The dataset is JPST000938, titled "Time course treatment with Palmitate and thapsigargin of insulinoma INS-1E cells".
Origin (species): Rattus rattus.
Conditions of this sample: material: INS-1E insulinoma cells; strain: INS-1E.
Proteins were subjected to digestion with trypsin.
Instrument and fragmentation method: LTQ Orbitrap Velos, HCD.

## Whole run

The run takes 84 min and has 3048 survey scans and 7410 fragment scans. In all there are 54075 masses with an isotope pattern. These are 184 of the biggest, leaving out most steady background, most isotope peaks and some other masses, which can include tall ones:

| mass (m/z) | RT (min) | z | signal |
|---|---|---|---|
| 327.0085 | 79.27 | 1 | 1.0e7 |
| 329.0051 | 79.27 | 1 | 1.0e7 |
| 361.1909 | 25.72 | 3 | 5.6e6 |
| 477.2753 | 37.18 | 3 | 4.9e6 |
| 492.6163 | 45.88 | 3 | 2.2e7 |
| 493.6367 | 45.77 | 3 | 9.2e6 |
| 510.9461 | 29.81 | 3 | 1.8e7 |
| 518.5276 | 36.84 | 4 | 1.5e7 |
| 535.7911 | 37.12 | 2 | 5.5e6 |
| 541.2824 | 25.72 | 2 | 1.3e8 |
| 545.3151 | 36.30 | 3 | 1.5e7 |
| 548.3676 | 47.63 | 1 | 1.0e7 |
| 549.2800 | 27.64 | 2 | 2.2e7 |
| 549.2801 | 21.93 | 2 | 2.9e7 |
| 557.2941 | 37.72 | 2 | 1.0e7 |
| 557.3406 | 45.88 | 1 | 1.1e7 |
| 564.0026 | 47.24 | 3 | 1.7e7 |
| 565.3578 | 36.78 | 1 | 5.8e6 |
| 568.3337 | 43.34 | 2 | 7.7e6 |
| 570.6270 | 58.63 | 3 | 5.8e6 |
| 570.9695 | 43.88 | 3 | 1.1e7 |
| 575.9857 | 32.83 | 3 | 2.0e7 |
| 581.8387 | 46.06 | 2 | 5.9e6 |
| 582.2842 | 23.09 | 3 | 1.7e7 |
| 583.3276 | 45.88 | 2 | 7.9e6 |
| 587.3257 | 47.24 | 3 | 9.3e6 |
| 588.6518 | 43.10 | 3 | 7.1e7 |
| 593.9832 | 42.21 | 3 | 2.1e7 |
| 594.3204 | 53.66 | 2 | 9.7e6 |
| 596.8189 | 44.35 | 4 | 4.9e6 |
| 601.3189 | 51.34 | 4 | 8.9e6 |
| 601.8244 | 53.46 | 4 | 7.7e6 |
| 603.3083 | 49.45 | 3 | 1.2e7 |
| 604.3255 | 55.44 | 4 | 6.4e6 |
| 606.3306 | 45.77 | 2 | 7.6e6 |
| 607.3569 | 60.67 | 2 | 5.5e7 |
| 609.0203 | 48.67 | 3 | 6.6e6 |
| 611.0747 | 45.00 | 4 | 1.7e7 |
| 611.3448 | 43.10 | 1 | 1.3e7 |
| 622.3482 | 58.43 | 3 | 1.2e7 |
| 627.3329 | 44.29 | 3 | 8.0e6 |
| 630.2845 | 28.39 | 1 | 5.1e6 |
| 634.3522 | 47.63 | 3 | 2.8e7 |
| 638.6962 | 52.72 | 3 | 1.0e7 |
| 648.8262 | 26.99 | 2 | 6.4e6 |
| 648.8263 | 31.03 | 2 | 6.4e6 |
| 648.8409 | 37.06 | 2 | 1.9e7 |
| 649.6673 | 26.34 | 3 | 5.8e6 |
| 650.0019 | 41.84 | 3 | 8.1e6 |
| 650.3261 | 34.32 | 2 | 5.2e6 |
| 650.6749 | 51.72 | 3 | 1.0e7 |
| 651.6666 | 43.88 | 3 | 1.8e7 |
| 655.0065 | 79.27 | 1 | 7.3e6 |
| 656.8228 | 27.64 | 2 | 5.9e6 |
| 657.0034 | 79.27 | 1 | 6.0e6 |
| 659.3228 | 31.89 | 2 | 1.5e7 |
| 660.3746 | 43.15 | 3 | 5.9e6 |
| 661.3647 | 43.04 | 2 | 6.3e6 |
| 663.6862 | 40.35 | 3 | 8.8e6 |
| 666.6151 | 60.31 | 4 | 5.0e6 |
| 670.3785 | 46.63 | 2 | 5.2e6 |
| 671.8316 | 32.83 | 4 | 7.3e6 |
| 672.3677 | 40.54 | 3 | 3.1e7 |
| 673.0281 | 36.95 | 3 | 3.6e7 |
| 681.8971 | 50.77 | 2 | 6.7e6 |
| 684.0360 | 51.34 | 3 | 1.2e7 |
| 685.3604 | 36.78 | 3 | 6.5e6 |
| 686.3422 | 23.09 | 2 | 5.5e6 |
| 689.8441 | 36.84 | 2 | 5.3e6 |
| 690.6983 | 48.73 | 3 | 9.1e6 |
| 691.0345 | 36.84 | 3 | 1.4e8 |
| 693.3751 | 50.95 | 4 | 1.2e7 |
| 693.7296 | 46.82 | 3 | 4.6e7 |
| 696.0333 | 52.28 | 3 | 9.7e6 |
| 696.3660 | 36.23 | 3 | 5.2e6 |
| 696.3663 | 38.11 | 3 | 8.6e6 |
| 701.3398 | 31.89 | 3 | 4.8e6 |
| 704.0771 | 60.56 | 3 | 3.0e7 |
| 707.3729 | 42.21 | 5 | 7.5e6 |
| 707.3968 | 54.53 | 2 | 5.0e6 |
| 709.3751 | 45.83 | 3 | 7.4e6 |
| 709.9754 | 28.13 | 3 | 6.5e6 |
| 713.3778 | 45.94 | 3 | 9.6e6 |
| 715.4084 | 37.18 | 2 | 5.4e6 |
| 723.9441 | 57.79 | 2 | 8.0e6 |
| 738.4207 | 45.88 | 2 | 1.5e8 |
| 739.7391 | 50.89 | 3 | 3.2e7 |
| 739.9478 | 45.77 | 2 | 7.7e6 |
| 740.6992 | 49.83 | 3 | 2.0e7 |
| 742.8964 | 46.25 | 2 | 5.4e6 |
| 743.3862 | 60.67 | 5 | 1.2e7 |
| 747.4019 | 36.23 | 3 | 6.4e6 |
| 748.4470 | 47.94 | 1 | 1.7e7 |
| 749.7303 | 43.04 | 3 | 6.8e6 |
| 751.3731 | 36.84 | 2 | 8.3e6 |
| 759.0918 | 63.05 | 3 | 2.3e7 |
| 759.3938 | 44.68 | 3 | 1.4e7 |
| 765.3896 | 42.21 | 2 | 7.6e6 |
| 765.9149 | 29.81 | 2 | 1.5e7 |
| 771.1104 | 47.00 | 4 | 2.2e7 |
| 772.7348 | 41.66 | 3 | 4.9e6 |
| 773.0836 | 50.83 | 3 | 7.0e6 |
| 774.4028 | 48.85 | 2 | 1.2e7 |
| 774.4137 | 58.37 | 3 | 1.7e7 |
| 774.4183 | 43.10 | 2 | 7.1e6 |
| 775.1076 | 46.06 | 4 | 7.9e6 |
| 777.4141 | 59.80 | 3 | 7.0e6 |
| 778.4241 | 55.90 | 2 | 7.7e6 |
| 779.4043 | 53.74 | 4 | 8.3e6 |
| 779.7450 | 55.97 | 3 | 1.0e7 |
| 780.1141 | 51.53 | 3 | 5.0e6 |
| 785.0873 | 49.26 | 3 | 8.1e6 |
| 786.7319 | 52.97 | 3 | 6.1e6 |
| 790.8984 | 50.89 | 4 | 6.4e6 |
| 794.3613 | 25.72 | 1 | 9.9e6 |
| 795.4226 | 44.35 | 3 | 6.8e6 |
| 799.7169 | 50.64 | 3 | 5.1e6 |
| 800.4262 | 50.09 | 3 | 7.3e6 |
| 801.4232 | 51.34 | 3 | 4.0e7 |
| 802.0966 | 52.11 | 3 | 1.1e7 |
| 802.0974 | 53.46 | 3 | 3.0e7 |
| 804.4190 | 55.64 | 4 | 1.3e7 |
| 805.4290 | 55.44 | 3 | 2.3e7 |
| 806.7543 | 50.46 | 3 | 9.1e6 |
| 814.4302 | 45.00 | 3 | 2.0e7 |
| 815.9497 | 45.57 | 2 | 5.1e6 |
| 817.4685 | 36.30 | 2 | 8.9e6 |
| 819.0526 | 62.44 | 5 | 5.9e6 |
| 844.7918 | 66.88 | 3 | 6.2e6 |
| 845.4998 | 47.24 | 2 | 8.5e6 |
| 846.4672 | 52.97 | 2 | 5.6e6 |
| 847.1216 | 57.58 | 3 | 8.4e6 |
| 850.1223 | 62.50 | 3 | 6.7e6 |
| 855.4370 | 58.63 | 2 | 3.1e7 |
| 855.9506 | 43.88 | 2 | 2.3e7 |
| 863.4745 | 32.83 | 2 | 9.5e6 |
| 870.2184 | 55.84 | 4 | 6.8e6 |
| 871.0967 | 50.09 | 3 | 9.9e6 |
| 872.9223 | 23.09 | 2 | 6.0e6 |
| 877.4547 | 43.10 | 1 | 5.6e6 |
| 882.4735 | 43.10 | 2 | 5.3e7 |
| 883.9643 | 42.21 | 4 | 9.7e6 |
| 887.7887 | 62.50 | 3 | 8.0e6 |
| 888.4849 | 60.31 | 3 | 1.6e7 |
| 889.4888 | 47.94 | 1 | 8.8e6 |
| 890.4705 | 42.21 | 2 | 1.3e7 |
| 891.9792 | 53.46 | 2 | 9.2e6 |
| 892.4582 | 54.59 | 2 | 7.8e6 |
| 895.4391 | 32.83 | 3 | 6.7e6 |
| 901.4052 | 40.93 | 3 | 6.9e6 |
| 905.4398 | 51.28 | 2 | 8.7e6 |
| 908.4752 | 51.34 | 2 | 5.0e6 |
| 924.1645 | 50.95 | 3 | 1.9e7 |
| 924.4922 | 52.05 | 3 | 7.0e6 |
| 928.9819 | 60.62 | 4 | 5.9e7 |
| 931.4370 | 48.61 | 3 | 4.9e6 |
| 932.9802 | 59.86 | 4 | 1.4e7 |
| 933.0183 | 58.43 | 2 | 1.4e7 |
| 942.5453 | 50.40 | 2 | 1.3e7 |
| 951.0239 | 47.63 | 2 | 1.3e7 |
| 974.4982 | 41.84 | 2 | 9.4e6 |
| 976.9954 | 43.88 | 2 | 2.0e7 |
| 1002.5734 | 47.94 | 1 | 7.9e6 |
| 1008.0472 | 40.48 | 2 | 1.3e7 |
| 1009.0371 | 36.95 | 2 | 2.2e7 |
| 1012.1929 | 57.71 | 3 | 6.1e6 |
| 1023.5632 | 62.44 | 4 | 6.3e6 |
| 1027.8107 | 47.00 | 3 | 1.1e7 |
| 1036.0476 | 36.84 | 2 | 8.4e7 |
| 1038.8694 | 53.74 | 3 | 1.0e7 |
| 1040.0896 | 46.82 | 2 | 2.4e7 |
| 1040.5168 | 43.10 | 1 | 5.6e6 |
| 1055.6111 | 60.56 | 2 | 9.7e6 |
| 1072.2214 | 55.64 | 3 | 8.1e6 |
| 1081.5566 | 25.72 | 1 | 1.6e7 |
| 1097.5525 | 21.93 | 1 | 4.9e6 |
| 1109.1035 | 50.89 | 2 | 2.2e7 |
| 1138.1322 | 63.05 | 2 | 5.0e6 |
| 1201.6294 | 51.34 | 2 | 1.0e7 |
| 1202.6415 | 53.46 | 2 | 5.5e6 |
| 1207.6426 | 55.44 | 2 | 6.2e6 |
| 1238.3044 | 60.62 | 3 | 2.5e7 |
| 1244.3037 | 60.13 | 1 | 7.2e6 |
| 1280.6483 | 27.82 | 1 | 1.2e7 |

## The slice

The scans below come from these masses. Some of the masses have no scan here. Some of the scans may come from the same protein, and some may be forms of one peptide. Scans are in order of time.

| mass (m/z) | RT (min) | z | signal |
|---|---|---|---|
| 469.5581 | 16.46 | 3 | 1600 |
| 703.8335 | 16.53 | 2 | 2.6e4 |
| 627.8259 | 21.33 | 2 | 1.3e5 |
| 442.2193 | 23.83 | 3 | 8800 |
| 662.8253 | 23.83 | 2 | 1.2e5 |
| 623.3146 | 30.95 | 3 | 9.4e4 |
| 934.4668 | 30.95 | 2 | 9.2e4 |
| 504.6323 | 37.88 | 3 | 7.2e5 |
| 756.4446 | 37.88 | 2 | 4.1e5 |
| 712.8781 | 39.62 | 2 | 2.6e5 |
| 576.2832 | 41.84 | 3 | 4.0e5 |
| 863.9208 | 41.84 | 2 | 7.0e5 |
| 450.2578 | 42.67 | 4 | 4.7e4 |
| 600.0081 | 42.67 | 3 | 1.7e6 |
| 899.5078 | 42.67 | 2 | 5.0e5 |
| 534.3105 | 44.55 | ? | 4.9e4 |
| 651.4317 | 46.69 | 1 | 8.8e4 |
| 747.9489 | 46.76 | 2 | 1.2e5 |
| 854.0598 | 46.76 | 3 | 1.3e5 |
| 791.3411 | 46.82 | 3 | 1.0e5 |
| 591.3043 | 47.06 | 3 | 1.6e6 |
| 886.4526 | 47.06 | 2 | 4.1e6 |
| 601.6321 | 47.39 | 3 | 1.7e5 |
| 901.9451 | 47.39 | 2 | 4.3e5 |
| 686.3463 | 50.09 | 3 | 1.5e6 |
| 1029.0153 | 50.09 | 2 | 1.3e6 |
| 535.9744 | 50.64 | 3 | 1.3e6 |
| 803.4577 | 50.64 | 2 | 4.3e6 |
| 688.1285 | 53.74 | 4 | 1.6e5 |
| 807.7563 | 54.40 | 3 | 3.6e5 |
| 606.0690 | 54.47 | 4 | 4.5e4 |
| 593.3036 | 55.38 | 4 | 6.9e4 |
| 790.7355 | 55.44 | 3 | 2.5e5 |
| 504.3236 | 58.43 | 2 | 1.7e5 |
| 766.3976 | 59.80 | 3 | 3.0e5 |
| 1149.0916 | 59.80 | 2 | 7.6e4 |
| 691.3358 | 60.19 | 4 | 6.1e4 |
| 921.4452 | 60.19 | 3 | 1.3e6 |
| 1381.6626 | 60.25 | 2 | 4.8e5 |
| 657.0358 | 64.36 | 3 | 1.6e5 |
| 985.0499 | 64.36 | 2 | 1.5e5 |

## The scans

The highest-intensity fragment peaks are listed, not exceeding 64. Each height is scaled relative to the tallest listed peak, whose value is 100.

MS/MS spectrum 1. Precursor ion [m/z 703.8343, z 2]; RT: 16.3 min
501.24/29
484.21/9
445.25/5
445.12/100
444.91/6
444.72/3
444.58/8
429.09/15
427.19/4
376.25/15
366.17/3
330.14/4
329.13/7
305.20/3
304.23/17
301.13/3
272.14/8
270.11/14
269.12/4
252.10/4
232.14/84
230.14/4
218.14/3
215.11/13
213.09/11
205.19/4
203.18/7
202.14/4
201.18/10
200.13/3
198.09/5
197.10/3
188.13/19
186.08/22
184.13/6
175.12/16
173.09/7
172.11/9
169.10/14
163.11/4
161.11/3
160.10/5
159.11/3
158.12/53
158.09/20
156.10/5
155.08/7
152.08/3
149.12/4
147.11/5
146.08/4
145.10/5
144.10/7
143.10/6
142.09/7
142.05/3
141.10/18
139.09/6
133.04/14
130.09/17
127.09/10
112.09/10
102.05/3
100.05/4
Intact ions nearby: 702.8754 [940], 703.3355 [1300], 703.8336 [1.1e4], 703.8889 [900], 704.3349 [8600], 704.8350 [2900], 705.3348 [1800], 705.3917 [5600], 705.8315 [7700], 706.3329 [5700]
Fragment assignments:
112.09 → Imm-R-17
133.04 → Imm-C(cam)
158.09 → y(1)-17
175.12 → y(1)
215.11 → y(2)-17
232.14 → y(2)
270.11 → internal DGP
329.13 → internal PAC[Carbamidomethyl]
330.14 → y(3)-17
376.25 → b(1)
427.19 → y(4)-17
484.21 → y(5)-17
501.24 → y(5)
Matches: {"[iTRAQ8plex]-APAC[Carbamidomethyl]SDGPDGR": "probable"}

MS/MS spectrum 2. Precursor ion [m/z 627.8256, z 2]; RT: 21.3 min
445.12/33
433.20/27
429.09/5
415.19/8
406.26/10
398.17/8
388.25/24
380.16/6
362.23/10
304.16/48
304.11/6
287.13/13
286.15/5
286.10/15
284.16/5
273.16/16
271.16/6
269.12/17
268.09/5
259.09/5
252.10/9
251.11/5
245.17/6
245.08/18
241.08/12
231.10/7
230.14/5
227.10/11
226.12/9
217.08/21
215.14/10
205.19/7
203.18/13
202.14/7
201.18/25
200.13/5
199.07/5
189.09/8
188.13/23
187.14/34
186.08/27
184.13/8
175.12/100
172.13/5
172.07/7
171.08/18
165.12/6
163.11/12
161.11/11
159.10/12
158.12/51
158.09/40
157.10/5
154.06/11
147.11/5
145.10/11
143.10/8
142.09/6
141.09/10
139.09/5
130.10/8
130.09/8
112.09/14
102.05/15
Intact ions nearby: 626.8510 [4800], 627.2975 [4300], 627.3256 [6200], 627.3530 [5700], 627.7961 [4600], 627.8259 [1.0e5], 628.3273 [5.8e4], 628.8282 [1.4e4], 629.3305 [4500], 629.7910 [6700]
Fragment assignments:
102.05 → Imm-E
112.09 → Imm-R-17
158.09 → y(1)-17
175.12 → y(1)
286.10 → internal STD-18
286.15 → y(2)-18
287.13 → y(2)-17
304.11 → internal STD
304.16 → y(2)
406.26 → b(1)
415.19 → y(3)-18
433.20 → y(3)
Matches: {"[iTRAQ8plex]-TLSTDEER": "confident"}

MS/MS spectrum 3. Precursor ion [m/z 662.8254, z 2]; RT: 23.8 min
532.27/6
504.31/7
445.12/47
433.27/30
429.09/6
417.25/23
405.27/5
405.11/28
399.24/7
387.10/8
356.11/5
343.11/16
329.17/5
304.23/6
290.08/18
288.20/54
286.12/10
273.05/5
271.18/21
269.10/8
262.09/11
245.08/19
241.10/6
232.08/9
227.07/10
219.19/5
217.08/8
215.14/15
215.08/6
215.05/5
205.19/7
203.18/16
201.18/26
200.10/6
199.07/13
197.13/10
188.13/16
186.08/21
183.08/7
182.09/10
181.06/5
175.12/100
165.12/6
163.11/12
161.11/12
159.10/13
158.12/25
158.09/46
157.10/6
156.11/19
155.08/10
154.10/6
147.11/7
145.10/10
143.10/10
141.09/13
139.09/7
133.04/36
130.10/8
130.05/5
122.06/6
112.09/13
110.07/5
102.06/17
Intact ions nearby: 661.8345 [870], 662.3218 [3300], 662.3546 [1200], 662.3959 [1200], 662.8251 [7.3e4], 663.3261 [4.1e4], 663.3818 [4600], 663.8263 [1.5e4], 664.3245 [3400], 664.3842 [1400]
Fragment assignments:
102.06 → Imm-E
112.09 → Imm-R-17
133.04 → Imm-C(cam)
158.09 → y(1)-17
175.12 → y(1)
271.18 → y(2)-17
288.20 → y(2)
387.10 → internal C[Carbamidomethyl]ED-18
399.24 → y(3)-18
405.11 → internal C[Carbamidomethyl]ED
405.27 → a(1)
417.25 → y(3)
433.27 → b(1)
504.31 → b(2)
532.27 → y(4)
Matches: {"[iTRAQ8plex]-QAC[Carbamidomethyl]EDELR": "confident"}

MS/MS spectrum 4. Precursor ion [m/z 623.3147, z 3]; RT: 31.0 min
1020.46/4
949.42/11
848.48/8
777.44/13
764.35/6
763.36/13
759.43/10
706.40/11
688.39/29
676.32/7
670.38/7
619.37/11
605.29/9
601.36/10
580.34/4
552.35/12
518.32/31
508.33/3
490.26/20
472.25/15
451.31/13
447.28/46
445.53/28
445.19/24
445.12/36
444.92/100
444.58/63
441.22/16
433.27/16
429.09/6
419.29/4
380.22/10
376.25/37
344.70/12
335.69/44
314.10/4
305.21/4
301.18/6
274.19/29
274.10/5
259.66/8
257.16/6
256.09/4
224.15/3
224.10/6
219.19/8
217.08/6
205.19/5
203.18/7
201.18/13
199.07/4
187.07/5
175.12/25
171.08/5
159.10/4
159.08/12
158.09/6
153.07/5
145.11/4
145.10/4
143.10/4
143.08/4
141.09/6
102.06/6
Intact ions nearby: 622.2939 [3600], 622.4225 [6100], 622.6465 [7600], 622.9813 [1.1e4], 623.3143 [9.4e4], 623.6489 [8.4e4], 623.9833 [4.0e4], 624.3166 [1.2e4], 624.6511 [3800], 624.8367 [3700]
Fragment assignments:
102.06 → Imm-E
158.09 → y(1)-17
175.12 → y(1)
256.09 → internal GES-18
257.16 → y(2)-17
274.10 → internal GES
274.19 → y(2)
305.21 → cleaved tag
376.25 → b(1)
419.29 → a(2)
447.28 → b(2)
472.25 → y(4)-18
490.26 → y(4)
518.32 → b(3)
601.36 → b(4)-18
605.29 → y(5)
619.37 → b(4)
676.32 → y(6)
688.39 → b(5)-18
706.40 → b(5)
759.43 → b(6)-18
763.36 → y(7)
764.35 → y(7) 13C
777.44 → b(6)
848.48 → b(7)
949.42 → y(9)
1020.46 → y(10)
Matches: {"[iTRAQ8plex]-AAATSAAAGESADSEVR": "confident"}

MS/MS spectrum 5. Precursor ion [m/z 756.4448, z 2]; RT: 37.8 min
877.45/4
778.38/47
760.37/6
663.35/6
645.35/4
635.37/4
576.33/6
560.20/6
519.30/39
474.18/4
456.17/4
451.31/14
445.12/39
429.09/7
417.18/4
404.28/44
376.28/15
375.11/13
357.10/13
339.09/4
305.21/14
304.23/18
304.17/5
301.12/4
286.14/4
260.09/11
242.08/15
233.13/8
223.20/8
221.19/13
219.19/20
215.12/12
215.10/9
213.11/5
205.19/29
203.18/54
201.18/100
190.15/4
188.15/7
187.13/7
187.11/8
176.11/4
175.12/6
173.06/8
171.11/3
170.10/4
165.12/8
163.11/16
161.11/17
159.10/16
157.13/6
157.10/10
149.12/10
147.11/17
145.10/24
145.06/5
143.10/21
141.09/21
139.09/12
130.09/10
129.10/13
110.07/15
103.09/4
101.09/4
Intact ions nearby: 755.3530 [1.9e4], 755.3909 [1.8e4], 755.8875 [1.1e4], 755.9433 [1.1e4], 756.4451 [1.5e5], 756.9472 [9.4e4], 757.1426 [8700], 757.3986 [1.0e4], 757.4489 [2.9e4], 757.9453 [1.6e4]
Fragment assignments:
242.08 → internal DGS-18
260.09 → internal DGS
286.14 → internal DVA
305.21 → cleaved tag
375.11 → internal DGSD
376.28 → a(1)
404.28 → b(1)
451.31 → y(1)
519.30 → b(2)
576.33 → b(3)
635.37 → a(4)
645.35 → b(4)-18
663.35 → b(4)
760.37 → b(5)-18
778.38 → b(5)
877.45 → b(6)
Matches: {"[iTRAQ8plex]-VDGSDVALK[iTRAQ8plex]": "confident"}

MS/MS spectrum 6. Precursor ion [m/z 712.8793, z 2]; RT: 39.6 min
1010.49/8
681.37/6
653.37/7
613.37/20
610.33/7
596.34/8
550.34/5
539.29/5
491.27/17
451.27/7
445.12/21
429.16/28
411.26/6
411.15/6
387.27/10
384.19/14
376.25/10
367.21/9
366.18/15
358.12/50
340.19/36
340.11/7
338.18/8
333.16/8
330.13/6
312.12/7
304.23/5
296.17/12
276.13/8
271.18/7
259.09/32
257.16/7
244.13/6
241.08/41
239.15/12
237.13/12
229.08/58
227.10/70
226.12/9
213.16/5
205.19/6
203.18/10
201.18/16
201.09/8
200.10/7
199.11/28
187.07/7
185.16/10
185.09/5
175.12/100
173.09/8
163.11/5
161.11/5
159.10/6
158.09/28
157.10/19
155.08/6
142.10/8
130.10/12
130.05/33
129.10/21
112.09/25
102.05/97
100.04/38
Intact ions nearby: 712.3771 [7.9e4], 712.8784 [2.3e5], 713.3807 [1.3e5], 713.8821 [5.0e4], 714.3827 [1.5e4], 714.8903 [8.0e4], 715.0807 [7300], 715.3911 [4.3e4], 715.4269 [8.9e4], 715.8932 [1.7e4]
Fragment assignments:
100.04 → b(1)
102.05 → Imm-E
112.09 → Imm-R-17
158.09 → y(1)-17
175.12 → y(1)
200.10 → internal AAG
201.09 → a(2)
229.08 → b(2)
257.16 → y(2)-17
330.13 → a(3)
340.11 → b(3)-18
340.19 → internal PEL
358.12 → b(3)
387.27 → y(3)
411.15 → b(4)-18
429.16 → b(4)
596.34 → y(5)-17
613.37 → y(5)
Matches: {"[Acetyl]-GEEAAGVRPELVR": "confident"}

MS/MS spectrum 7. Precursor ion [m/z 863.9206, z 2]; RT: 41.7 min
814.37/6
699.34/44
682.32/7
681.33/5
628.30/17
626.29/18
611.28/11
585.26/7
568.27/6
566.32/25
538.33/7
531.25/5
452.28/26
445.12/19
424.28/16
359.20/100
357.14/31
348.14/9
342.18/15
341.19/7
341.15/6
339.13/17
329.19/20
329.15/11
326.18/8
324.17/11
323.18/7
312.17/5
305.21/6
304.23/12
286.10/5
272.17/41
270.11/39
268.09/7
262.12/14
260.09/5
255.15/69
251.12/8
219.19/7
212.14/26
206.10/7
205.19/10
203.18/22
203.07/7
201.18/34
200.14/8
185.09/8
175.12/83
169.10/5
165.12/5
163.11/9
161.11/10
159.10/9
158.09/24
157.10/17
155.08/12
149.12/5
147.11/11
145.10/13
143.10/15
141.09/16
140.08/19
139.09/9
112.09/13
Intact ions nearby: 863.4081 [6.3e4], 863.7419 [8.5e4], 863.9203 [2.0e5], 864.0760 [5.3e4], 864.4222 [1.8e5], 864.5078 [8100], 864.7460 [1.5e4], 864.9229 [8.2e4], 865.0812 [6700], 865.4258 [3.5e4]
Fragment assignments:
112.09 → Imm-R-17
155.08 → internal PG
157.10 → internal SP-28
158.09 → y(1)-17
169.10 → internal AP
175.12 → y(1)
185.09 → internal SP
203.07 → internal SD
255.15 → y(2)-17
260.09 → internal GDS
270.11 → internal PGD
272.17 → y(2)
305.21 → cleaved tag
341.15 → internal DAPG
341.19 → y(3)-18
342.18 → y(3)-17
357.14 → internal PGDS
359.20 → y(3)
424.28 → a(1)
452.28 → b(1)
531.25 → y(5)
538.33 → a(2)
566.32 → b(2)
611.28 → y(6)-17
628.30 → y(6)
681.33 → y(7)-18
682.32 → y(7)-17
699.34 → y(7)
814.37 → y(8)
Matches: {"[iTRAQ8plex]-FNLM[Oxidation]SDAPGDSPR": "confident"}

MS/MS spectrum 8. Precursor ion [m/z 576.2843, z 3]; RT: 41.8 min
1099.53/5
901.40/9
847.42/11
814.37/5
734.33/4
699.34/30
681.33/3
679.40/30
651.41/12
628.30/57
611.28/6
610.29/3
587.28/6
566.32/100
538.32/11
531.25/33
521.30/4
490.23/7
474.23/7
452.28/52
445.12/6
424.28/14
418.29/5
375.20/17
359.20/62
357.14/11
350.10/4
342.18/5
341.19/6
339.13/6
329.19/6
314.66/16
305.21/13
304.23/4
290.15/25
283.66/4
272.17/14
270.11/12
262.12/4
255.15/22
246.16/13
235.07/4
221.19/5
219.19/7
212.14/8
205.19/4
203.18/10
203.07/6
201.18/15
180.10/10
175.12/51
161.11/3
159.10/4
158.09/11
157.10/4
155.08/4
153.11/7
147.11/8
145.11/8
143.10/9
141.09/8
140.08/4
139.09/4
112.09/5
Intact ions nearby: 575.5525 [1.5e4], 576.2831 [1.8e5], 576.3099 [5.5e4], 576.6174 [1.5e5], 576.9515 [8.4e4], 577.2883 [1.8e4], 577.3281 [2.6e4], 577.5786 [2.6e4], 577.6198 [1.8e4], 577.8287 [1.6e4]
Same neutral mass as scan 7, at another charge and at about the same time. The peaks in common include that scan's b(2), y(1), y(2), y(3), y(5), y(6), y(7) and y(8).
Fragment assignments:
112.09 → Imm-R-17
155.08 → internal PG
158.09 → y(1)-17
175.12 → y(1)
203.07 → internal SD
235.07 → internal M[Oxidation]S
255.15 → y(2)-17
270.11 → internal PGD
272.17 → y(2)
305.21 → cleaved tag
314.66 → y(6)^2
341.19 → y(3)-18
342.18 → y(3)-17
350.10 → internal M[Oxidation]SD
357.14 → internal PGDS
359.20 → y(3)
424.28 → a(1)
452.28 → b(1)
474.23 → y(4)
531.25 → y(5)
538.32 → a(2)
566.32 → b(2)
610.29 → y(6)-18
611.28 → y(6)-17
628.30 → y(6)
651.41 → a(3)
679.40 → b(3)
681.33 → y(7)-18
699.34 → y(7)
814.37 → y(8)
901.40 → y(9)
1099.53 → b(7)
Matches: {"[iTRAQ8plex]-FNLM[Oxidation]SDAPGDSPR": "confident"}

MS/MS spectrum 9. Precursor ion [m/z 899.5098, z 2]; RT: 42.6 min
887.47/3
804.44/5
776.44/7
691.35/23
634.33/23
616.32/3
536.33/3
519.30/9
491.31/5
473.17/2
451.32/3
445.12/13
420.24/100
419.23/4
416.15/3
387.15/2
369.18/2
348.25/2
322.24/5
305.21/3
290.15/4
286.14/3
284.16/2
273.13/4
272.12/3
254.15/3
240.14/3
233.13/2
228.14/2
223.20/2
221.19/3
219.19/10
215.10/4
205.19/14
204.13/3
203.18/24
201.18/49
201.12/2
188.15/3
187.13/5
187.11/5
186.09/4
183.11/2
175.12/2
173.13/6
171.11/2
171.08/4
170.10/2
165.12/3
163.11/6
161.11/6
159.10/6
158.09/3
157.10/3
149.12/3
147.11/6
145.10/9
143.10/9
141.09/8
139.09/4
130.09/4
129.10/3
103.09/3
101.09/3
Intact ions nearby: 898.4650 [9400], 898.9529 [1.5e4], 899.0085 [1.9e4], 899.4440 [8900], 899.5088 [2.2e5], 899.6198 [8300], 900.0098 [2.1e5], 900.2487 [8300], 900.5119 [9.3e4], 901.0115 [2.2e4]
Fragment assignments:
272.12 → internal VDG
286.14 → internal DGL
305.21 → cleaved tag
420.24 → b(1)
451.32 → y(1)
491.31 → a(2)
519.30 → b(2)
616.32 → b(3)-18
634.33 → b(3)
691.35 → b(4)
776.44 → a(5)
804.44 → b(5)
887.47 → b(6)-18
Matches: {"[iTRAQ8plex]-DVDGLTSINAGK[iTRAQ8plex]": "confident"}

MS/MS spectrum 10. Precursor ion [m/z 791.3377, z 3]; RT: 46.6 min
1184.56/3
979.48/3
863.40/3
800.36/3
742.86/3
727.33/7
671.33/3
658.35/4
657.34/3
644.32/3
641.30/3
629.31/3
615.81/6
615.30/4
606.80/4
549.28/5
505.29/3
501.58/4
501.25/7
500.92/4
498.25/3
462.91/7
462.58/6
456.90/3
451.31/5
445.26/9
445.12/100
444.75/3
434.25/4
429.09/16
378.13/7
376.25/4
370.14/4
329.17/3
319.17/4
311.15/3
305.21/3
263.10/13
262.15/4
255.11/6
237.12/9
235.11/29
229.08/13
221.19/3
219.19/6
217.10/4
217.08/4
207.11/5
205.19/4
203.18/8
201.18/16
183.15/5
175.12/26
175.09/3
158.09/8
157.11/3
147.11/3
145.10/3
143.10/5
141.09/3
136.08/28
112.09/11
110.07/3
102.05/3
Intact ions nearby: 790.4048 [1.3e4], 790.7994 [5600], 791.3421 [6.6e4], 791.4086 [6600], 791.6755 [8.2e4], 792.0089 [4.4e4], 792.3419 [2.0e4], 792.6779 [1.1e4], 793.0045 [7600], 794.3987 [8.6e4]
Fragment assignments: none made
Matches: unassigned

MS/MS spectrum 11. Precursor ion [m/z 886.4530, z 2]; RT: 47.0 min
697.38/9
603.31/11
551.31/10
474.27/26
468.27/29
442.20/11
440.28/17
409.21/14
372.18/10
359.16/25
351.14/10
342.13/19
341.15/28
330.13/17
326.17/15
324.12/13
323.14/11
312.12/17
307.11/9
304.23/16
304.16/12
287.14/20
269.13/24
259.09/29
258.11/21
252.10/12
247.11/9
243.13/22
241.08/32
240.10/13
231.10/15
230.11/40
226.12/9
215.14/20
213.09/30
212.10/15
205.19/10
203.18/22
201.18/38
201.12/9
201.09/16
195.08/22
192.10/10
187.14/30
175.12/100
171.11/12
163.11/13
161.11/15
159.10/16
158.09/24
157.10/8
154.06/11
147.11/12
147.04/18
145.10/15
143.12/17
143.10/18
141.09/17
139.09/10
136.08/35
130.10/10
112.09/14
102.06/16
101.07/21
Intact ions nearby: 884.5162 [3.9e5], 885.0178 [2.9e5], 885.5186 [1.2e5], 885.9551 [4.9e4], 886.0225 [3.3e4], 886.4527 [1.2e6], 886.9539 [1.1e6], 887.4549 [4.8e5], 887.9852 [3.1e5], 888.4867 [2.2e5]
Fragment assignments:
101.07 → Imm-Q
102.06 → Imm-E
112.09 → Imm-R-17
136.08 → Imm-Y
158.09 → y(1)-17
175.12 → y(1)
287.14 → y(2)-17
304.16 → y(2)
312.12 → internal EEA-18
330.13 → internal EEA
341.15 → internal TQE-18
359.16 → internal TQE
372.18 → internal IEE
440.28 → a(1)
468.27 → b(1)
474.27 → y(4)
551.31 → b(2)-18
603.31 → y(5)
697.38 → b(3)
Matches: {"[iTRAQ8plex]-YTQETIEEAVER": "confident"}

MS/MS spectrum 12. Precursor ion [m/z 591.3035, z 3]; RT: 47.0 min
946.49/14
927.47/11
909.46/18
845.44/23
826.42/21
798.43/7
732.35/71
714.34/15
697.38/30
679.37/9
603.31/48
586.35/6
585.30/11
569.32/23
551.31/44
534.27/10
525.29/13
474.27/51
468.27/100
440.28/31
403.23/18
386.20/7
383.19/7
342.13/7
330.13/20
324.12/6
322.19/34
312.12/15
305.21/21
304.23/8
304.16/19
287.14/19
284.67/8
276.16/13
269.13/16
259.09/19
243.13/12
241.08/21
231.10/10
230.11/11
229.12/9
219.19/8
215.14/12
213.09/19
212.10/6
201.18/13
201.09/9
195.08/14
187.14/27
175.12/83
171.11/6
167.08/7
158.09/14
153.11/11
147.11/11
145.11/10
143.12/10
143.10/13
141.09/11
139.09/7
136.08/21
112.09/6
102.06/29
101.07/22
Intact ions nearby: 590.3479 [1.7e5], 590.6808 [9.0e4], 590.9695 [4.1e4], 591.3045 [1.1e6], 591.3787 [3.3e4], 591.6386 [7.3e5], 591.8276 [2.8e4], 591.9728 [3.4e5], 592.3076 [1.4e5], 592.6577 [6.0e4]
Same neutral mass as scan 11, in a different charge state and at about the same time. Recurring here: that scan's b(1), b(3), y(1), y(2), y(4) and y(5).
Fragment assignments:
101.07 → Imm-Q
102.06 → Imm-E
112.09 → Imm-R-17
136.08 → Imm-Y
143.12 → internal AV-28
158.09 → y(1)-17
171.11 → internal AV
175.12 → y(1)
187.14 → internal TI-28
201.09 → internal EA
212.10 → internal TQ-18
213.09 → internal ET-18
215.14 → internal TI
229.12 → internal VE
230.11 → internal TQ
231.10 → internal ET
241.08 → internal EE-18
243.13 → internal IE
259.09 → internal EE
287.14 → y(2)-17
304.16 → y(2)
305.21 → cleaved tag
312.12 → internal EEA-18
330.13 → internal EEA
386.20 → y(3)-17
403.23 → y(3)
440.28 → a(1)
468.27 → b(1)
474.27 → y(4)
551.31 → b(2)-18
569.32 → b(2)
585.30 → prec-18^3
603.31 → y(5)
679.37 → b(3)-18
697.38 → b(3)
714.34 → y(6)-18
732.35 → y(6)
798.43 → a(4)
826.42 → b(4)
845.44 → y(7)
909.46 → b(5)-18
927.47 → b(5)
946.49 → y(8)
Matches: {"[iTRAQ8plex]-YTQETIEEAVER": "confident"}

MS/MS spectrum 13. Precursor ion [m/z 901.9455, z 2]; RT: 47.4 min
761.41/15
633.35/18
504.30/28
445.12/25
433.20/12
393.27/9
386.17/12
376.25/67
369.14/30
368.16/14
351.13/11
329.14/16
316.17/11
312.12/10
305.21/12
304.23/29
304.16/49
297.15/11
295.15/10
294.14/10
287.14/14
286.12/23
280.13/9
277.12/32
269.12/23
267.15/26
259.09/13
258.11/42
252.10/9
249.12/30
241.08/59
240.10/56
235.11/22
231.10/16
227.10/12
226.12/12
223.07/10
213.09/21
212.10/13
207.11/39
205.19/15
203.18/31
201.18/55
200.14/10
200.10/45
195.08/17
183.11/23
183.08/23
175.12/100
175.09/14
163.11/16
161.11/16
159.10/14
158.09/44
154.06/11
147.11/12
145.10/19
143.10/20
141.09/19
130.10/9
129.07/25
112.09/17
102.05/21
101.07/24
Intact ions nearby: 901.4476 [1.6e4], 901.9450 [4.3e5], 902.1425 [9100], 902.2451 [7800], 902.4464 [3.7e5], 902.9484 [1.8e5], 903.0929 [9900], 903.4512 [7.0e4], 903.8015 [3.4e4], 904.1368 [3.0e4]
Fragment assignments:
101.07 → Imm-Q
102.05 → Imm-E
112.09 → Imm-R-17
158.09 → y(1)-17
175.12 → y(1)
287.14 → y(2)-17
304.16 → y(2)
305.21 → cleaved tag
368.16 → internal QEQ-18
376.25 → b(1)
386.17 → internal QEQ
433.20 → y(3)
504.30 → b(2)
633.35 → b(3)
761.41 → b(4)
Matches: {"[iTRAQ8plex]-AQEQVSFFEEER": "confident"}

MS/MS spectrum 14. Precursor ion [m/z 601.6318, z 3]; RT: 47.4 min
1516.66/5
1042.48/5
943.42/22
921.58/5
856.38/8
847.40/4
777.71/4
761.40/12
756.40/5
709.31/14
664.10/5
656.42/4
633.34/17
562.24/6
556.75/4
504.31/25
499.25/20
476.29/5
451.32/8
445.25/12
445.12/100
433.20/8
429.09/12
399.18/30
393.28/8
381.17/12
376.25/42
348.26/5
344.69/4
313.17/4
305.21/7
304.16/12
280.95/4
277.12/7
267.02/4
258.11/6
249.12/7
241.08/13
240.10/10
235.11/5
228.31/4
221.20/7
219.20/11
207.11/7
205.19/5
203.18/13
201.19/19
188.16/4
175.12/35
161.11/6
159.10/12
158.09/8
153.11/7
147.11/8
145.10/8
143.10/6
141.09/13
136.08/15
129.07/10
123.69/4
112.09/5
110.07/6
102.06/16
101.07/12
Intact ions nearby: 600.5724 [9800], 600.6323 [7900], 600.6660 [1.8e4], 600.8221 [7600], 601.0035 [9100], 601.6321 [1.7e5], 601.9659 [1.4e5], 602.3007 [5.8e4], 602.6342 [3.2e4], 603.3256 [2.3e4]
Same neutral mass as scan 13, at another charge and at about the same time. Recurring here: that scan's b(1), b(2), b(3), b(4), y(1), y(2) and y(3).
Fragment assignments:
101.07 → Imm-Q
102.06 → Imm-E
112.09 → Imm-R-17
158.09 → y(1)-17
175.12 → y(1)
304.16 → y(2)
305.21 → cleaved tag
348.26 → a(1)
376.25 → b(1)
433.20 → y(3)
504.31 → b(2)
562.24 → y(4)
633.34 → b(3)
709.31 → y(5)
761.40 → b(4)
856.38 → y(6)
943.42 → y(7)
1042.48 → y(8)
Matches: {"[iTRAQ8plex]-AQEQVSFFEEER": "confident"}

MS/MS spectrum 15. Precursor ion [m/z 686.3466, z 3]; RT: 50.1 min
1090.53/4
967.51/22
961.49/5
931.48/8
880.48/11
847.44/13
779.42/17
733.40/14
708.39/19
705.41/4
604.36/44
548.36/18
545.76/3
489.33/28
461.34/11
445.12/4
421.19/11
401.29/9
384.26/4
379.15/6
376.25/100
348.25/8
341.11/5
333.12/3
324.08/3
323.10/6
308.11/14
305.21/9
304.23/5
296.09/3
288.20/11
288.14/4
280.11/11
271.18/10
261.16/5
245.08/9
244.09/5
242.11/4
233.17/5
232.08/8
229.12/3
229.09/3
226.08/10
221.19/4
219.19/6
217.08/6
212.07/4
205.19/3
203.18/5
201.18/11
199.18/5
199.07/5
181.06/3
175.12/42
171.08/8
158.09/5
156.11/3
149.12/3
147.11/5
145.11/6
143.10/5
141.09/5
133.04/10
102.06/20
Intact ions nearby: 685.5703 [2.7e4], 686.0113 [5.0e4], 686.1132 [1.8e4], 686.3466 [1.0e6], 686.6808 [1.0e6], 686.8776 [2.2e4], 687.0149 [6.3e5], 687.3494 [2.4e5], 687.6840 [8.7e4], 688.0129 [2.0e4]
Fragment assignments:
102.06 → Imm-E
133.04 → Imm-C(cam)
158.09 → y(1)-17
175.12 → y(1)
199.07 → internal ES-18
217.08 → internal ES
226.08 → internal EN-18
229.09 → internal NN
229.12 → internal ID
232.08 → internal AC[Carbamidomethyl]
233.17 → internal FL-28
244.09 → internal EN
245.08 → internal DE
261.16 → internal FL
271.18 → y(2)-17
280.11 → internal C[Carbamidomethyl]F-28
288.20 → y(2)
305.21 → cleaved tag
308.11 → internal C[Carbamidomethyl]F
333.12 → internal TAC[Carbamidomethyl]
348.25 → a(1)
376.25 → b(1)
379.15 → internal AC[Carbamidomethyl]F
384.26 → y(3)-17
401.29 → y(3)
421.19 → internal C[Carbamidomethyl]FL
461.34 → a(2)
489.33 → b(2)
548.36 → y(4)
604.36 → b(3)
705.41 → a(4)
708.39 → y(5)
733.40 → b(4)
779.42 → y(6)
847.44 → b(5)
880.48 → y(7)
961.49 → b(6)
967.51 → y(8)
1090.53 → b(7)
Matches: {"[iTRAQ8plex]-AIDENNESTAC[Carbamidomethyl]FLIR": "confident"}

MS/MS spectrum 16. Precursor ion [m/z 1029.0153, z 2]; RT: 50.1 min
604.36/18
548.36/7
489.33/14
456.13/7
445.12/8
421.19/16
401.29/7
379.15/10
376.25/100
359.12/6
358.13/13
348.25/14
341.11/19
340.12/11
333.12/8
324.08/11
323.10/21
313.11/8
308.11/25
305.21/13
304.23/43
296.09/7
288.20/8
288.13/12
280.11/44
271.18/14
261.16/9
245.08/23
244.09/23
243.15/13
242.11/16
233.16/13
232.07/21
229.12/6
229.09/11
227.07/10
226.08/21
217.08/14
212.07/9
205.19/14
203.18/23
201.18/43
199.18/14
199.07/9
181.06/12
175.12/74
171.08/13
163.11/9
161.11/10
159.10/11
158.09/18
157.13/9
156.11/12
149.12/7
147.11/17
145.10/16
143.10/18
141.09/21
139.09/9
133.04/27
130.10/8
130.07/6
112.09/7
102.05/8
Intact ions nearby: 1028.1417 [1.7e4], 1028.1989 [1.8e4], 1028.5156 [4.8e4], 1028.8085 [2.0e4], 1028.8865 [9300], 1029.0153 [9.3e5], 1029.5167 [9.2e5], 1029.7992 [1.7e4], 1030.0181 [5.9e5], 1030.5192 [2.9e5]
The same neutral mass as scan 15, at another charge and at about the same time. Recurring here: scan 15's b(1), b(2), b(3), y(1), y(2), y(3) and y(4).
Fragment assignments:
102.05 → Imm-E
112.09 → Imm-R-17
133.04 → Imm-C(cam)
158.09 → y(1)-17
175.12 → y(1)
271.18 → y(2)-17
288.20 → y(2)
305.21 → cleaved tag
333.12 → internal TAC[Carbamidomethyl]
340.12 → internal ENN-18
341.11 → internal DEN-18
348.25 → a(1)
358.13 → internal ENN
359.12 → internal DEN
376.25 → b(1)
379.15 → internal AC[Carbamidomethyl]F
401.29 → y(3)
421.19 → internal C[Carbamidomethyl]FL
489.33 → b(2)
548.36 → y(4)
604.36 → b(3)
Matches: {"[iTRAQ8plex]-AIDENNESTAC[Carbamidomethyl]FLIR": "confident"}

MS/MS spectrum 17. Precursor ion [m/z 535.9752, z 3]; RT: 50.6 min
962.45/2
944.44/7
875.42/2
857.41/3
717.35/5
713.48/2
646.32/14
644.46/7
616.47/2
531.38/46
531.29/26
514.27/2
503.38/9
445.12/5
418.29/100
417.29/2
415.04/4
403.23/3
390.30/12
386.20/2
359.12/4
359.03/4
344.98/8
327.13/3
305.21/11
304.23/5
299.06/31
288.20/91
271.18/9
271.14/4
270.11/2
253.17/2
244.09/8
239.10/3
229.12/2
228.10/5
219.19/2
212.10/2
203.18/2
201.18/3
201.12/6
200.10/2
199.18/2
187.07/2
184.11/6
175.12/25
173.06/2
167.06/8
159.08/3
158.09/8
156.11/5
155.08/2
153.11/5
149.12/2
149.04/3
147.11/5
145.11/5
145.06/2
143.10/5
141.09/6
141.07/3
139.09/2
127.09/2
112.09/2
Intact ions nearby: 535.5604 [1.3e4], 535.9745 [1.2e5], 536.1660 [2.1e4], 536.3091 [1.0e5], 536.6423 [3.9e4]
Fragment assignments:
112.09 → Imm-R-17
141.07 → internal GT-18
145.06 → internal SG
158.09 → y(1)-17
159.08 → internal GT
173.06 → internal DG
175.12 → y(1)
187.07 → internal AD
201.12 → internal LS
229.12 → internal DL
244.09 → internal ADG
271.18 → y(2)-17
288.20 → y(2)
305.21 → cleaved tag
359.12 → internal DGAD
386.20 → y(3)-17
390.30 → a(1)
403.23 → y(3)
418.29 → b(1)
503.38 → a(2)
514.27 → y(5)-17
531.29 → y(5)
531.38 → b(2)
616.47 → a(3)
644.46 → b(3)
646.32 → y(6)
713.48 → b(4)-18
717.35 → y(7)
857.41 → y(9)-18
875.42 → y(9)
944.44 → y(10)-18
962.45 → y(10)
Matches: {"[iTRAQ8plex]-LLLSGTADGADLR": "confident"}

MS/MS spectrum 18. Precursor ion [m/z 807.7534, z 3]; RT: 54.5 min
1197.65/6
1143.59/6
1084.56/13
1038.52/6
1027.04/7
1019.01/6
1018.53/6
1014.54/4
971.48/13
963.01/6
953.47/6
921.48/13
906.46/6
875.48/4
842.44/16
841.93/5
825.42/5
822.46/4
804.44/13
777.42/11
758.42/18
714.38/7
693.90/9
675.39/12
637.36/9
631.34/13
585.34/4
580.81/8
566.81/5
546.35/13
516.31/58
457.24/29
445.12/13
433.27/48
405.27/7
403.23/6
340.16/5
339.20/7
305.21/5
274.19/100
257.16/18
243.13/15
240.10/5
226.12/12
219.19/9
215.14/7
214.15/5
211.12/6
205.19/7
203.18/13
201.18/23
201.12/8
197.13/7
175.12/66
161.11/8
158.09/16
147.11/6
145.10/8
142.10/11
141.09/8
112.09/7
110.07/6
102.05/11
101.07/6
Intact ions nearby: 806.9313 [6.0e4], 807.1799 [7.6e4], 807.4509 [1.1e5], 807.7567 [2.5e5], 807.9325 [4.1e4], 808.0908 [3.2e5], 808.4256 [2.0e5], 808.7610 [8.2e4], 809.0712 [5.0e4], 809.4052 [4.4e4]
Fragment assignments:
101.07 → Imm-Q
102.05 → Imm-E
112.09 → Imm-R-17
158.09 → y(1)-17
175.12 → y(1)
215.14 → internal LE-28
243.13 → internal LE
257.16 → y(2)-17
274.19 → y(2)
305.21 → cleaved tag
403.23 → y(3)
405.27 → a(1)
433.27 → b(1)
516.31 → y(4)
546.35 → b(2)
580.81 → b(7)^2
631.34 → y(5)
637.36 → b(8)^2
675.39 → b(3)
693.90 → b(9)^2
714.38 → y(6)-64
758.42 → b(10)^2
804.44 → b(4)
842.44 → y(7)-64
875.48 → b(5)
953.47 → b(13)^2
971.48 → y(8)-64
1084.56 → y(9)-64
1143.59 → b(7)-17
1197.65 → y(10)-64
Matches: {"[iTRAQ8plex]-QLEEARELLEQM[Oxidation]DLEVR": "confident"}

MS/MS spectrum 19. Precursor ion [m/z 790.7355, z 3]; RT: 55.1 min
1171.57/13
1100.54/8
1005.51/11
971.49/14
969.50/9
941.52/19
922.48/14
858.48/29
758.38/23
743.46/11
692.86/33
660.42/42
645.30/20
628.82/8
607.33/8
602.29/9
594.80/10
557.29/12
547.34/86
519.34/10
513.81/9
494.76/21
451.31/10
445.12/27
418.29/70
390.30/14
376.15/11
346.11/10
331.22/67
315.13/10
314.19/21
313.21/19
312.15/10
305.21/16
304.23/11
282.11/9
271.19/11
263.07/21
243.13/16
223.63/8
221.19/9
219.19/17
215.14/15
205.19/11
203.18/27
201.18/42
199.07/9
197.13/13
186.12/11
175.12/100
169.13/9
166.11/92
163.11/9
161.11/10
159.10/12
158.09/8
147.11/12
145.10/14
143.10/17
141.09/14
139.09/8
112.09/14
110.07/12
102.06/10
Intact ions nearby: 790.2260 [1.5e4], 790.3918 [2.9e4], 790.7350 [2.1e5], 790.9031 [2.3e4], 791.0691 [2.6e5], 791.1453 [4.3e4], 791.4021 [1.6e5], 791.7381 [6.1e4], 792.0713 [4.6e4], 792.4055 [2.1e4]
Fragment assignments:
102.06 → Imm-E
112.09 → Imm-R-17
158.09 → y(1)-17
166.11 → y(2)^2
175.12 → y(1)
215.14 → internal EL-28
223.63 → y(3)^2
243.13 → internal EL
263.07 → internal M[Oxidation]D
305.21 → cleaved tag
313.21 → y(2)-18
314.19 → y(2)-17
315.13 → internal AEN
331.22 → y(2)
376.15 → internal LM[Oxidation]D
390.30 → a(1)
418.29 → b(1)
494.76 → y(8)^2
519.34 → a(2)
547.34 → b(2)
557.29 → y(4)-18
594.80 → y(10)^2
645.30 → y(5)-17
660.42 → b(3)
743.46 → b(4)-64
758.38 → y(6)-17
858.48 → b(5)-64
922.48 → b(5)
971.49 → y(8)-17
1005.51 → b(6)-64
1100.54 → y(9)-17
1171.57 → y(10)-17
Matches: {"[iTRAQ8plex]-LELM[Oxidation]DM[Oxidation]IAENVLSEDRR": "confident"}

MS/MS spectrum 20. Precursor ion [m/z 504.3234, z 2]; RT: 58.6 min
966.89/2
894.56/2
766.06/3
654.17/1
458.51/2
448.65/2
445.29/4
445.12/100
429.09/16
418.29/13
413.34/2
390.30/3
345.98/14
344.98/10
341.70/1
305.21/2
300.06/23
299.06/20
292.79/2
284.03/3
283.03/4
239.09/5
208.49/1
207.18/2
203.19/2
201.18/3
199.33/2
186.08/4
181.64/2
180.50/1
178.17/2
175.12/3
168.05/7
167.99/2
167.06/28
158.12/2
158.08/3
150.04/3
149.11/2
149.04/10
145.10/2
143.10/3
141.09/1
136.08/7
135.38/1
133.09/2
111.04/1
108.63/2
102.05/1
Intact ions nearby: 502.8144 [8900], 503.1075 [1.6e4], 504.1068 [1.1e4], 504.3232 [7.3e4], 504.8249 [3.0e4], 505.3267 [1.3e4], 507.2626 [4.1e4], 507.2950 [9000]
Fragment assignments: none made
Matches: not identified

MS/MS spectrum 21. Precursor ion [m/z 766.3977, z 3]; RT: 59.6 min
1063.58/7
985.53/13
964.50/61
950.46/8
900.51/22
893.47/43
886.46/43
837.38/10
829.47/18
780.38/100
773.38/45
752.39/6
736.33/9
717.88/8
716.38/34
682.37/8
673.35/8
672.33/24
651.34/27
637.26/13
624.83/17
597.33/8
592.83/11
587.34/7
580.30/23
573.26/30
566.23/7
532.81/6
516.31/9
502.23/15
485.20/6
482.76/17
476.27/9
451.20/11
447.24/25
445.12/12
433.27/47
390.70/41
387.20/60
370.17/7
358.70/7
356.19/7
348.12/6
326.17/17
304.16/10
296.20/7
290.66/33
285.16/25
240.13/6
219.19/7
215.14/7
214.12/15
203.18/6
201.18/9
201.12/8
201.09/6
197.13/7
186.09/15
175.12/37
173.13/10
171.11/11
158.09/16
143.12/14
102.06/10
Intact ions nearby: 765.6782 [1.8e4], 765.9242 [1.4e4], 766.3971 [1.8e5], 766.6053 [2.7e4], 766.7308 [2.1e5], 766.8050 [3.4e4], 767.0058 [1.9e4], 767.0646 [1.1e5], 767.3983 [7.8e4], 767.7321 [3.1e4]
Fragment assignments:
102.06 → Imm-E
158.09 → y(1)-17
175.12 → y(1)
285.16 → internal AVN
304.16 → y(2)
348.12 → internal M[Oxidation]AE
356.19 → internal AVNA
387.20 → y(3)-64
433.27 → b(1)
451.20 → y(3)
502.23 → y(4)-64
516.31 → b(2)-64
566.23 → y(4)
573.26 → y(5)-64
580.30 → b(2)
587.34 → b(3)-64
637.26 → y(5)
651.34 → b(3)
672.33 → y(6)-64
716.38 → b(4)-64
736.33 → y(6)
752.39 → a(4)
773.38 → y(7)-64
780.38 → b(4)
829.47 → b(5)-64
837.38 → y(7)
886.46 → y(8)-64
893.47 → b(5)
900.51 → b(6)-64
950.46 → y(8)
964.50 → b(6)
985.53 → y(9)-64
1063.58 → b(7)
Matches: {"[iTRAQ8plex]-QM[Oxidation]AEIAVNAVLTVADM[Oxidation]ER": "confident"}

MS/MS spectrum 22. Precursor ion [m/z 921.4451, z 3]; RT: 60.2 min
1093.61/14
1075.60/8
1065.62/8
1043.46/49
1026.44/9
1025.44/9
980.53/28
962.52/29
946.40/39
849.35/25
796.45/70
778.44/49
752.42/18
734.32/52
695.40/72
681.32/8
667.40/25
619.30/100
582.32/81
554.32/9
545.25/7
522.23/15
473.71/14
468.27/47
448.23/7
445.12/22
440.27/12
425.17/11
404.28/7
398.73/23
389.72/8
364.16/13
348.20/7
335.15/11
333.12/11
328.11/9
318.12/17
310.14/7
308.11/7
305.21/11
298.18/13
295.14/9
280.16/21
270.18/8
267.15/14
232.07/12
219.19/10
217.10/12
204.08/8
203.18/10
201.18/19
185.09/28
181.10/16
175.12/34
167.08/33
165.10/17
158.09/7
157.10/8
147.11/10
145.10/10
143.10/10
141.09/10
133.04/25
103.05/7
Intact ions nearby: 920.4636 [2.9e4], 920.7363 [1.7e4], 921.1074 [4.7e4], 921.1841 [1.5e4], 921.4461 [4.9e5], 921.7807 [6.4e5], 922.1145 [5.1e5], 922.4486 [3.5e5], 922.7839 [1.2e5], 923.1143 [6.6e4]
Fragment assignments:
133.04 → Imm-C(cam)
157.10 → internal PS-28
158.09 → y(1)-17
167.08 → internal PS-18
175.12 → y(1)
185.09 → internal PS
204.08 → internal C[Carbamidomethyl]A-28
232.07 → internal C[Carbamidomethyl]A
267.15 → internal FF-28
280.16 → internal PSI-18
295.14 → internal FF
298.18 → internal PSI
305.21 → cleaved tag
308.11 → internal FC[Carbamidomethyl]
310.14 → internal PPD
318.12 → y(2)-17
328.11 → internal PDD
333.12 → internal C[Carbamidomethyl]AT
335.15 → y(2)
425.17 → internal PPDD
440.27 → a(1)
448.23 → y(3)
468.27 → b(1)
473.71 → y(8)^2
522.23 → y(9)^2
545.25 → y(4)-17
554.32 → a(2)
582.32 → b(2)
619.30 → y(5)
667.40 → a(3)
695.40 → b(3)
734.32 → y(6)
778.44 → b(4)-18
796.45 → b(4)
849.35 → y(7)
946.40 → y(8)
962.52 → b(6)-18
980.53 → b(6)
1025.44 → y(9)-18
1026.44 → y(9)-17
1043.46 → y(9)
1065.62 → a(7)
1075.60 → b(7)-18
1093.61 → b(7)
Matches: {"[iTRAQ8plex]-YNLTPSIFFC[Carbamidomethyl]ATPPDDGNLC[Carbamidomethyl]R": "confident"}

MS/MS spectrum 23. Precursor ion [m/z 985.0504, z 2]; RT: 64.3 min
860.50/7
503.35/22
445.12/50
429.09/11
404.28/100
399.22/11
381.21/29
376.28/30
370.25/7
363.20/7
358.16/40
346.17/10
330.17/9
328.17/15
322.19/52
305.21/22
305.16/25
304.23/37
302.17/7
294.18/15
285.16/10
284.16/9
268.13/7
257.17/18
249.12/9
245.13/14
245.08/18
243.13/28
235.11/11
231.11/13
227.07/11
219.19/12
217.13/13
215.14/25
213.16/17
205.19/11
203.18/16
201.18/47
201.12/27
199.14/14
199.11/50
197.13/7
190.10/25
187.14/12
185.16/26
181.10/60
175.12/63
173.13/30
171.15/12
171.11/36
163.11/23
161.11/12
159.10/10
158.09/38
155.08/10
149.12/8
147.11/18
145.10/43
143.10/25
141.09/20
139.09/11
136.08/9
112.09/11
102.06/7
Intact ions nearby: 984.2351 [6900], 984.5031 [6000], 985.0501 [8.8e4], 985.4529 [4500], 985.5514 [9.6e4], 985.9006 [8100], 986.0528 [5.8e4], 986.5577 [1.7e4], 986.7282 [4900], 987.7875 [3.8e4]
Fragment assignments:
102.06 → Imm-E
112.09 → Imm-R-17
158.09 → y(1)-17
175.12 → y(1)
284.16 → internal TIS-18
302.17 → internal TIS
305.16 → y(2)-17
305.21 → cleaved tag
322.19 → y(2)
328.17 → internal FPT-18
330.17 → internal SLE
346.17 → internal FPT
358.16 → internal LED
376.28 → a(1)
399.22 → internal PTIS
404.28 → b(1)
503.35 → b(2)
860.50 → b(5)
Matches: {"[iTRAQ8plex]-VVLEDFPTISLEFR": "probable"}

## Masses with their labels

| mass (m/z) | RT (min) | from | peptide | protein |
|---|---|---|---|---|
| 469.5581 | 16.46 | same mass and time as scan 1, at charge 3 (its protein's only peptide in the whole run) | [iTRAQ8plex]-APAC[Carbamidomethyl]SDGPDGR | Akap13 (rests on one peptide) |
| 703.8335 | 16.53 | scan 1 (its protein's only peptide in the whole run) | [iTRAQ8plex]-APAC[Carbamidomethyl]SDGPDGR | Akap13 (rests on one peptide) |
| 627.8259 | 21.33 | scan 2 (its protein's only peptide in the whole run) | [iTRAQ8plex]-TLSTDEER | Rif1 (rests on one peptide) |
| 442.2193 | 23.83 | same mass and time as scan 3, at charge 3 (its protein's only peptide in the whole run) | [iTRAQ8plex]-QAC[Carbamidomethyl]EDELR | Rnf40 (rests on one peptide) |
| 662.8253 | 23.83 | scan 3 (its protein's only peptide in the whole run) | [iTRAQ8plex]-QAC[Carbamidomethyl]EDELR | Rnf40 (rests on one peptide) |
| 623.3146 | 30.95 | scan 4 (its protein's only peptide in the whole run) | [iTRAQ8plex]-AAATSAAAGESADSEVR | Pank2 (rests on one peptide) |
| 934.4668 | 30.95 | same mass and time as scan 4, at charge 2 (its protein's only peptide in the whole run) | [iTRAQ8plex]-AAATSAAAGESADSEVR | Pank2 (rests on one peptide) |
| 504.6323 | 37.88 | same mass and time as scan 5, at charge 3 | [iTRAQ8plex]-VDGSDVALK[iTRAQ8plex] | Sec31a |
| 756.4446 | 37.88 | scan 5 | [iTRAQ8plex]-VDGSDVALK[iTRAQ8plex] | Sec31a |
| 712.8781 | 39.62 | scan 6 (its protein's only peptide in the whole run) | [Acetyl]-GEEAAGVRPELVR | Nhlrc1 (rests on one peptide) |
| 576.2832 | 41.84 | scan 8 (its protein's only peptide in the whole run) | [iTRAQ8plex]-FNLM[Oxidation]SDAPGDSPR | Pcdh1 (rests on one peptide) |
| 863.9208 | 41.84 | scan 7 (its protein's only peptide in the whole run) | [iTRAQ8plex]-FNLM[Oxidation]SDAPGDSPR | Pcdh1 (rests on one peptide) |
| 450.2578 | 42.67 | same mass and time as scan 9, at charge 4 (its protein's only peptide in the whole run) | [iTRAQ8plex]-DVDGLTSINAGK[iTRAQ8plex] | Mthfd1 (rests on one peptide) |
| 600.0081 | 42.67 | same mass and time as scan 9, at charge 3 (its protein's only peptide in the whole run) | [iTRAQ8plex]-DVDGLTSINAGK[iTRAQ8plex] | Mthfd1 (rests on one peptide) |
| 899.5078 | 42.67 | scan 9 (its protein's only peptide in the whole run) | [iTRAQ8plex]-DVDGLTSINAGK[iTRAQ8plex] | Mthfd1 (rests on one peptide) |
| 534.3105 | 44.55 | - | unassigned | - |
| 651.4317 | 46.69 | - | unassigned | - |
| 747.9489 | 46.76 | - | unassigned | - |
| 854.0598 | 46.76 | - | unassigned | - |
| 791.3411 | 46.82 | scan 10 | unassigned | - |
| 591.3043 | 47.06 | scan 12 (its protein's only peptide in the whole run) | [iTRAQ8plex]-YTQETIEEAVER | Vwa5a (rests on one peptide) |
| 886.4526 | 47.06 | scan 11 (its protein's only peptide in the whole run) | [iTRAQ8plex]-YTQETIEEAVER | Vwa5a (rests on one peptide) |
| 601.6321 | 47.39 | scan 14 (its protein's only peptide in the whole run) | [iTRAQ8plex]-AQEQVSFFEEER | Cit (rests on one peptide) |
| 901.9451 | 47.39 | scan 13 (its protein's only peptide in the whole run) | [iTRAQ8plex]-AQEQVSFFEEER | Cit (rests on one peptide) |
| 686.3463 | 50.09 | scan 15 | [iTRAQ8plex]-AIDENNESTAC[Carbamidomethyl]FLIR | Ankfy1 |
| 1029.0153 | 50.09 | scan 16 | [iTRAQ8plex]-AIDENNESTAC[Carbamidomethyl]FLIR | Ankfy1 |
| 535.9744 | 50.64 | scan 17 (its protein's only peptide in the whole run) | [iTRAQ8plex]-LLLSGTADGADLR | Ankrd17 (rests on one peptide) |
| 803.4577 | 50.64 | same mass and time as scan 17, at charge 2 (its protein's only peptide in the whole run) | [iTRAQ8plex]-LLLSGTADGADLR | Ankrd17 (rests on one peptide) |
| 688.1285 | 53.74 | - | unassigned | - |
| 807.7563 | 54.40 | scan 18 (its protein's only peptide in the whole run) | [iTRAQ8plex]-QLEEARELLEQM[Oxidation]DLEVR | Vti1a (or a close relative) (rests on one peptide) |
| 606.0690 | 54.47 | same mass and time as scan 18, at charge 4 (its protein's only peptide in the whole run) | [iTRAQ8plex]-QLEEARELLEQM[Oxidation]DLEVR | Vti1a (or a close relative) (rests on one peptide) |
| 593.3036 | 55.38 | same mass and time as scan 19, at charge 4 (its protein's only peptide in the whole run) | [iTRAQ8plex]-LELM[Oxidation]DM[Oxidation]IAENVLSEDRR | Vps33a (rests on one peptide) |
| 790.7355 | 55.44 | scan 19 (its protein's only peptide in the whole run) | [iTRAQ8plex]-LELM[Oxidation]DM[Oxidation]IAENVLSEDRR | Vps33a (rests on one peptide) |
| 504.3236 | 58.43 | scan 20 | unassigned | - |
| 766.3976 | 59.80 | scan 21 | [iTRAQ8plex]-QM[Oxidation]AEIAVNAVLTVADM[Oxidation]ER | Cct5 |
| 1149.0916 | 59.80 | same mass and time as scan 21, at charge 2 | [iTRAQ8plex]-QM[Oxidation]AEIAVNAVLTVADM[Oxidation]ER | Cct5 |
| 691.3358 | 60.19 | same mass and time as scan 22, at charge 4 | [iTRAQ8plex]-YNLTPSIFFC[Carbamidomethyl]ATPPDDGNLC[Carbamidomethyl]R | Sord |
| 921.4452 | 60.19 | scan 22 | [iTRAQ8plex]-YNLTPSIFFC[Carbamidomethyl]ATPPDDGNLC[Carbamidomethyl]R | Sord |
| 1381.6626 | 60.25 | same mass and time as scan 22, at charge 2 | [iTRAQ8plex]-YNLTPSIFFC[Carbamidomethyl]ATPPDDGNLC[Carbamidomethyl]R | Sord |
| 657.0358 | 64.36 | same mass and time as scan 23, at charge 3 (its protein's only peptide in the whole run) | [iTRAQ8plex]-VVLEDFPTISLEFR | Fdft1 (rests on one peptide) |
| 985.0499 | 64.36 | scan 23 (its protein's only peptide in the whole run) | [iTRAQ8plex]-VVLEDFPTISLEFR | Fdft1 (rests on one peptide) |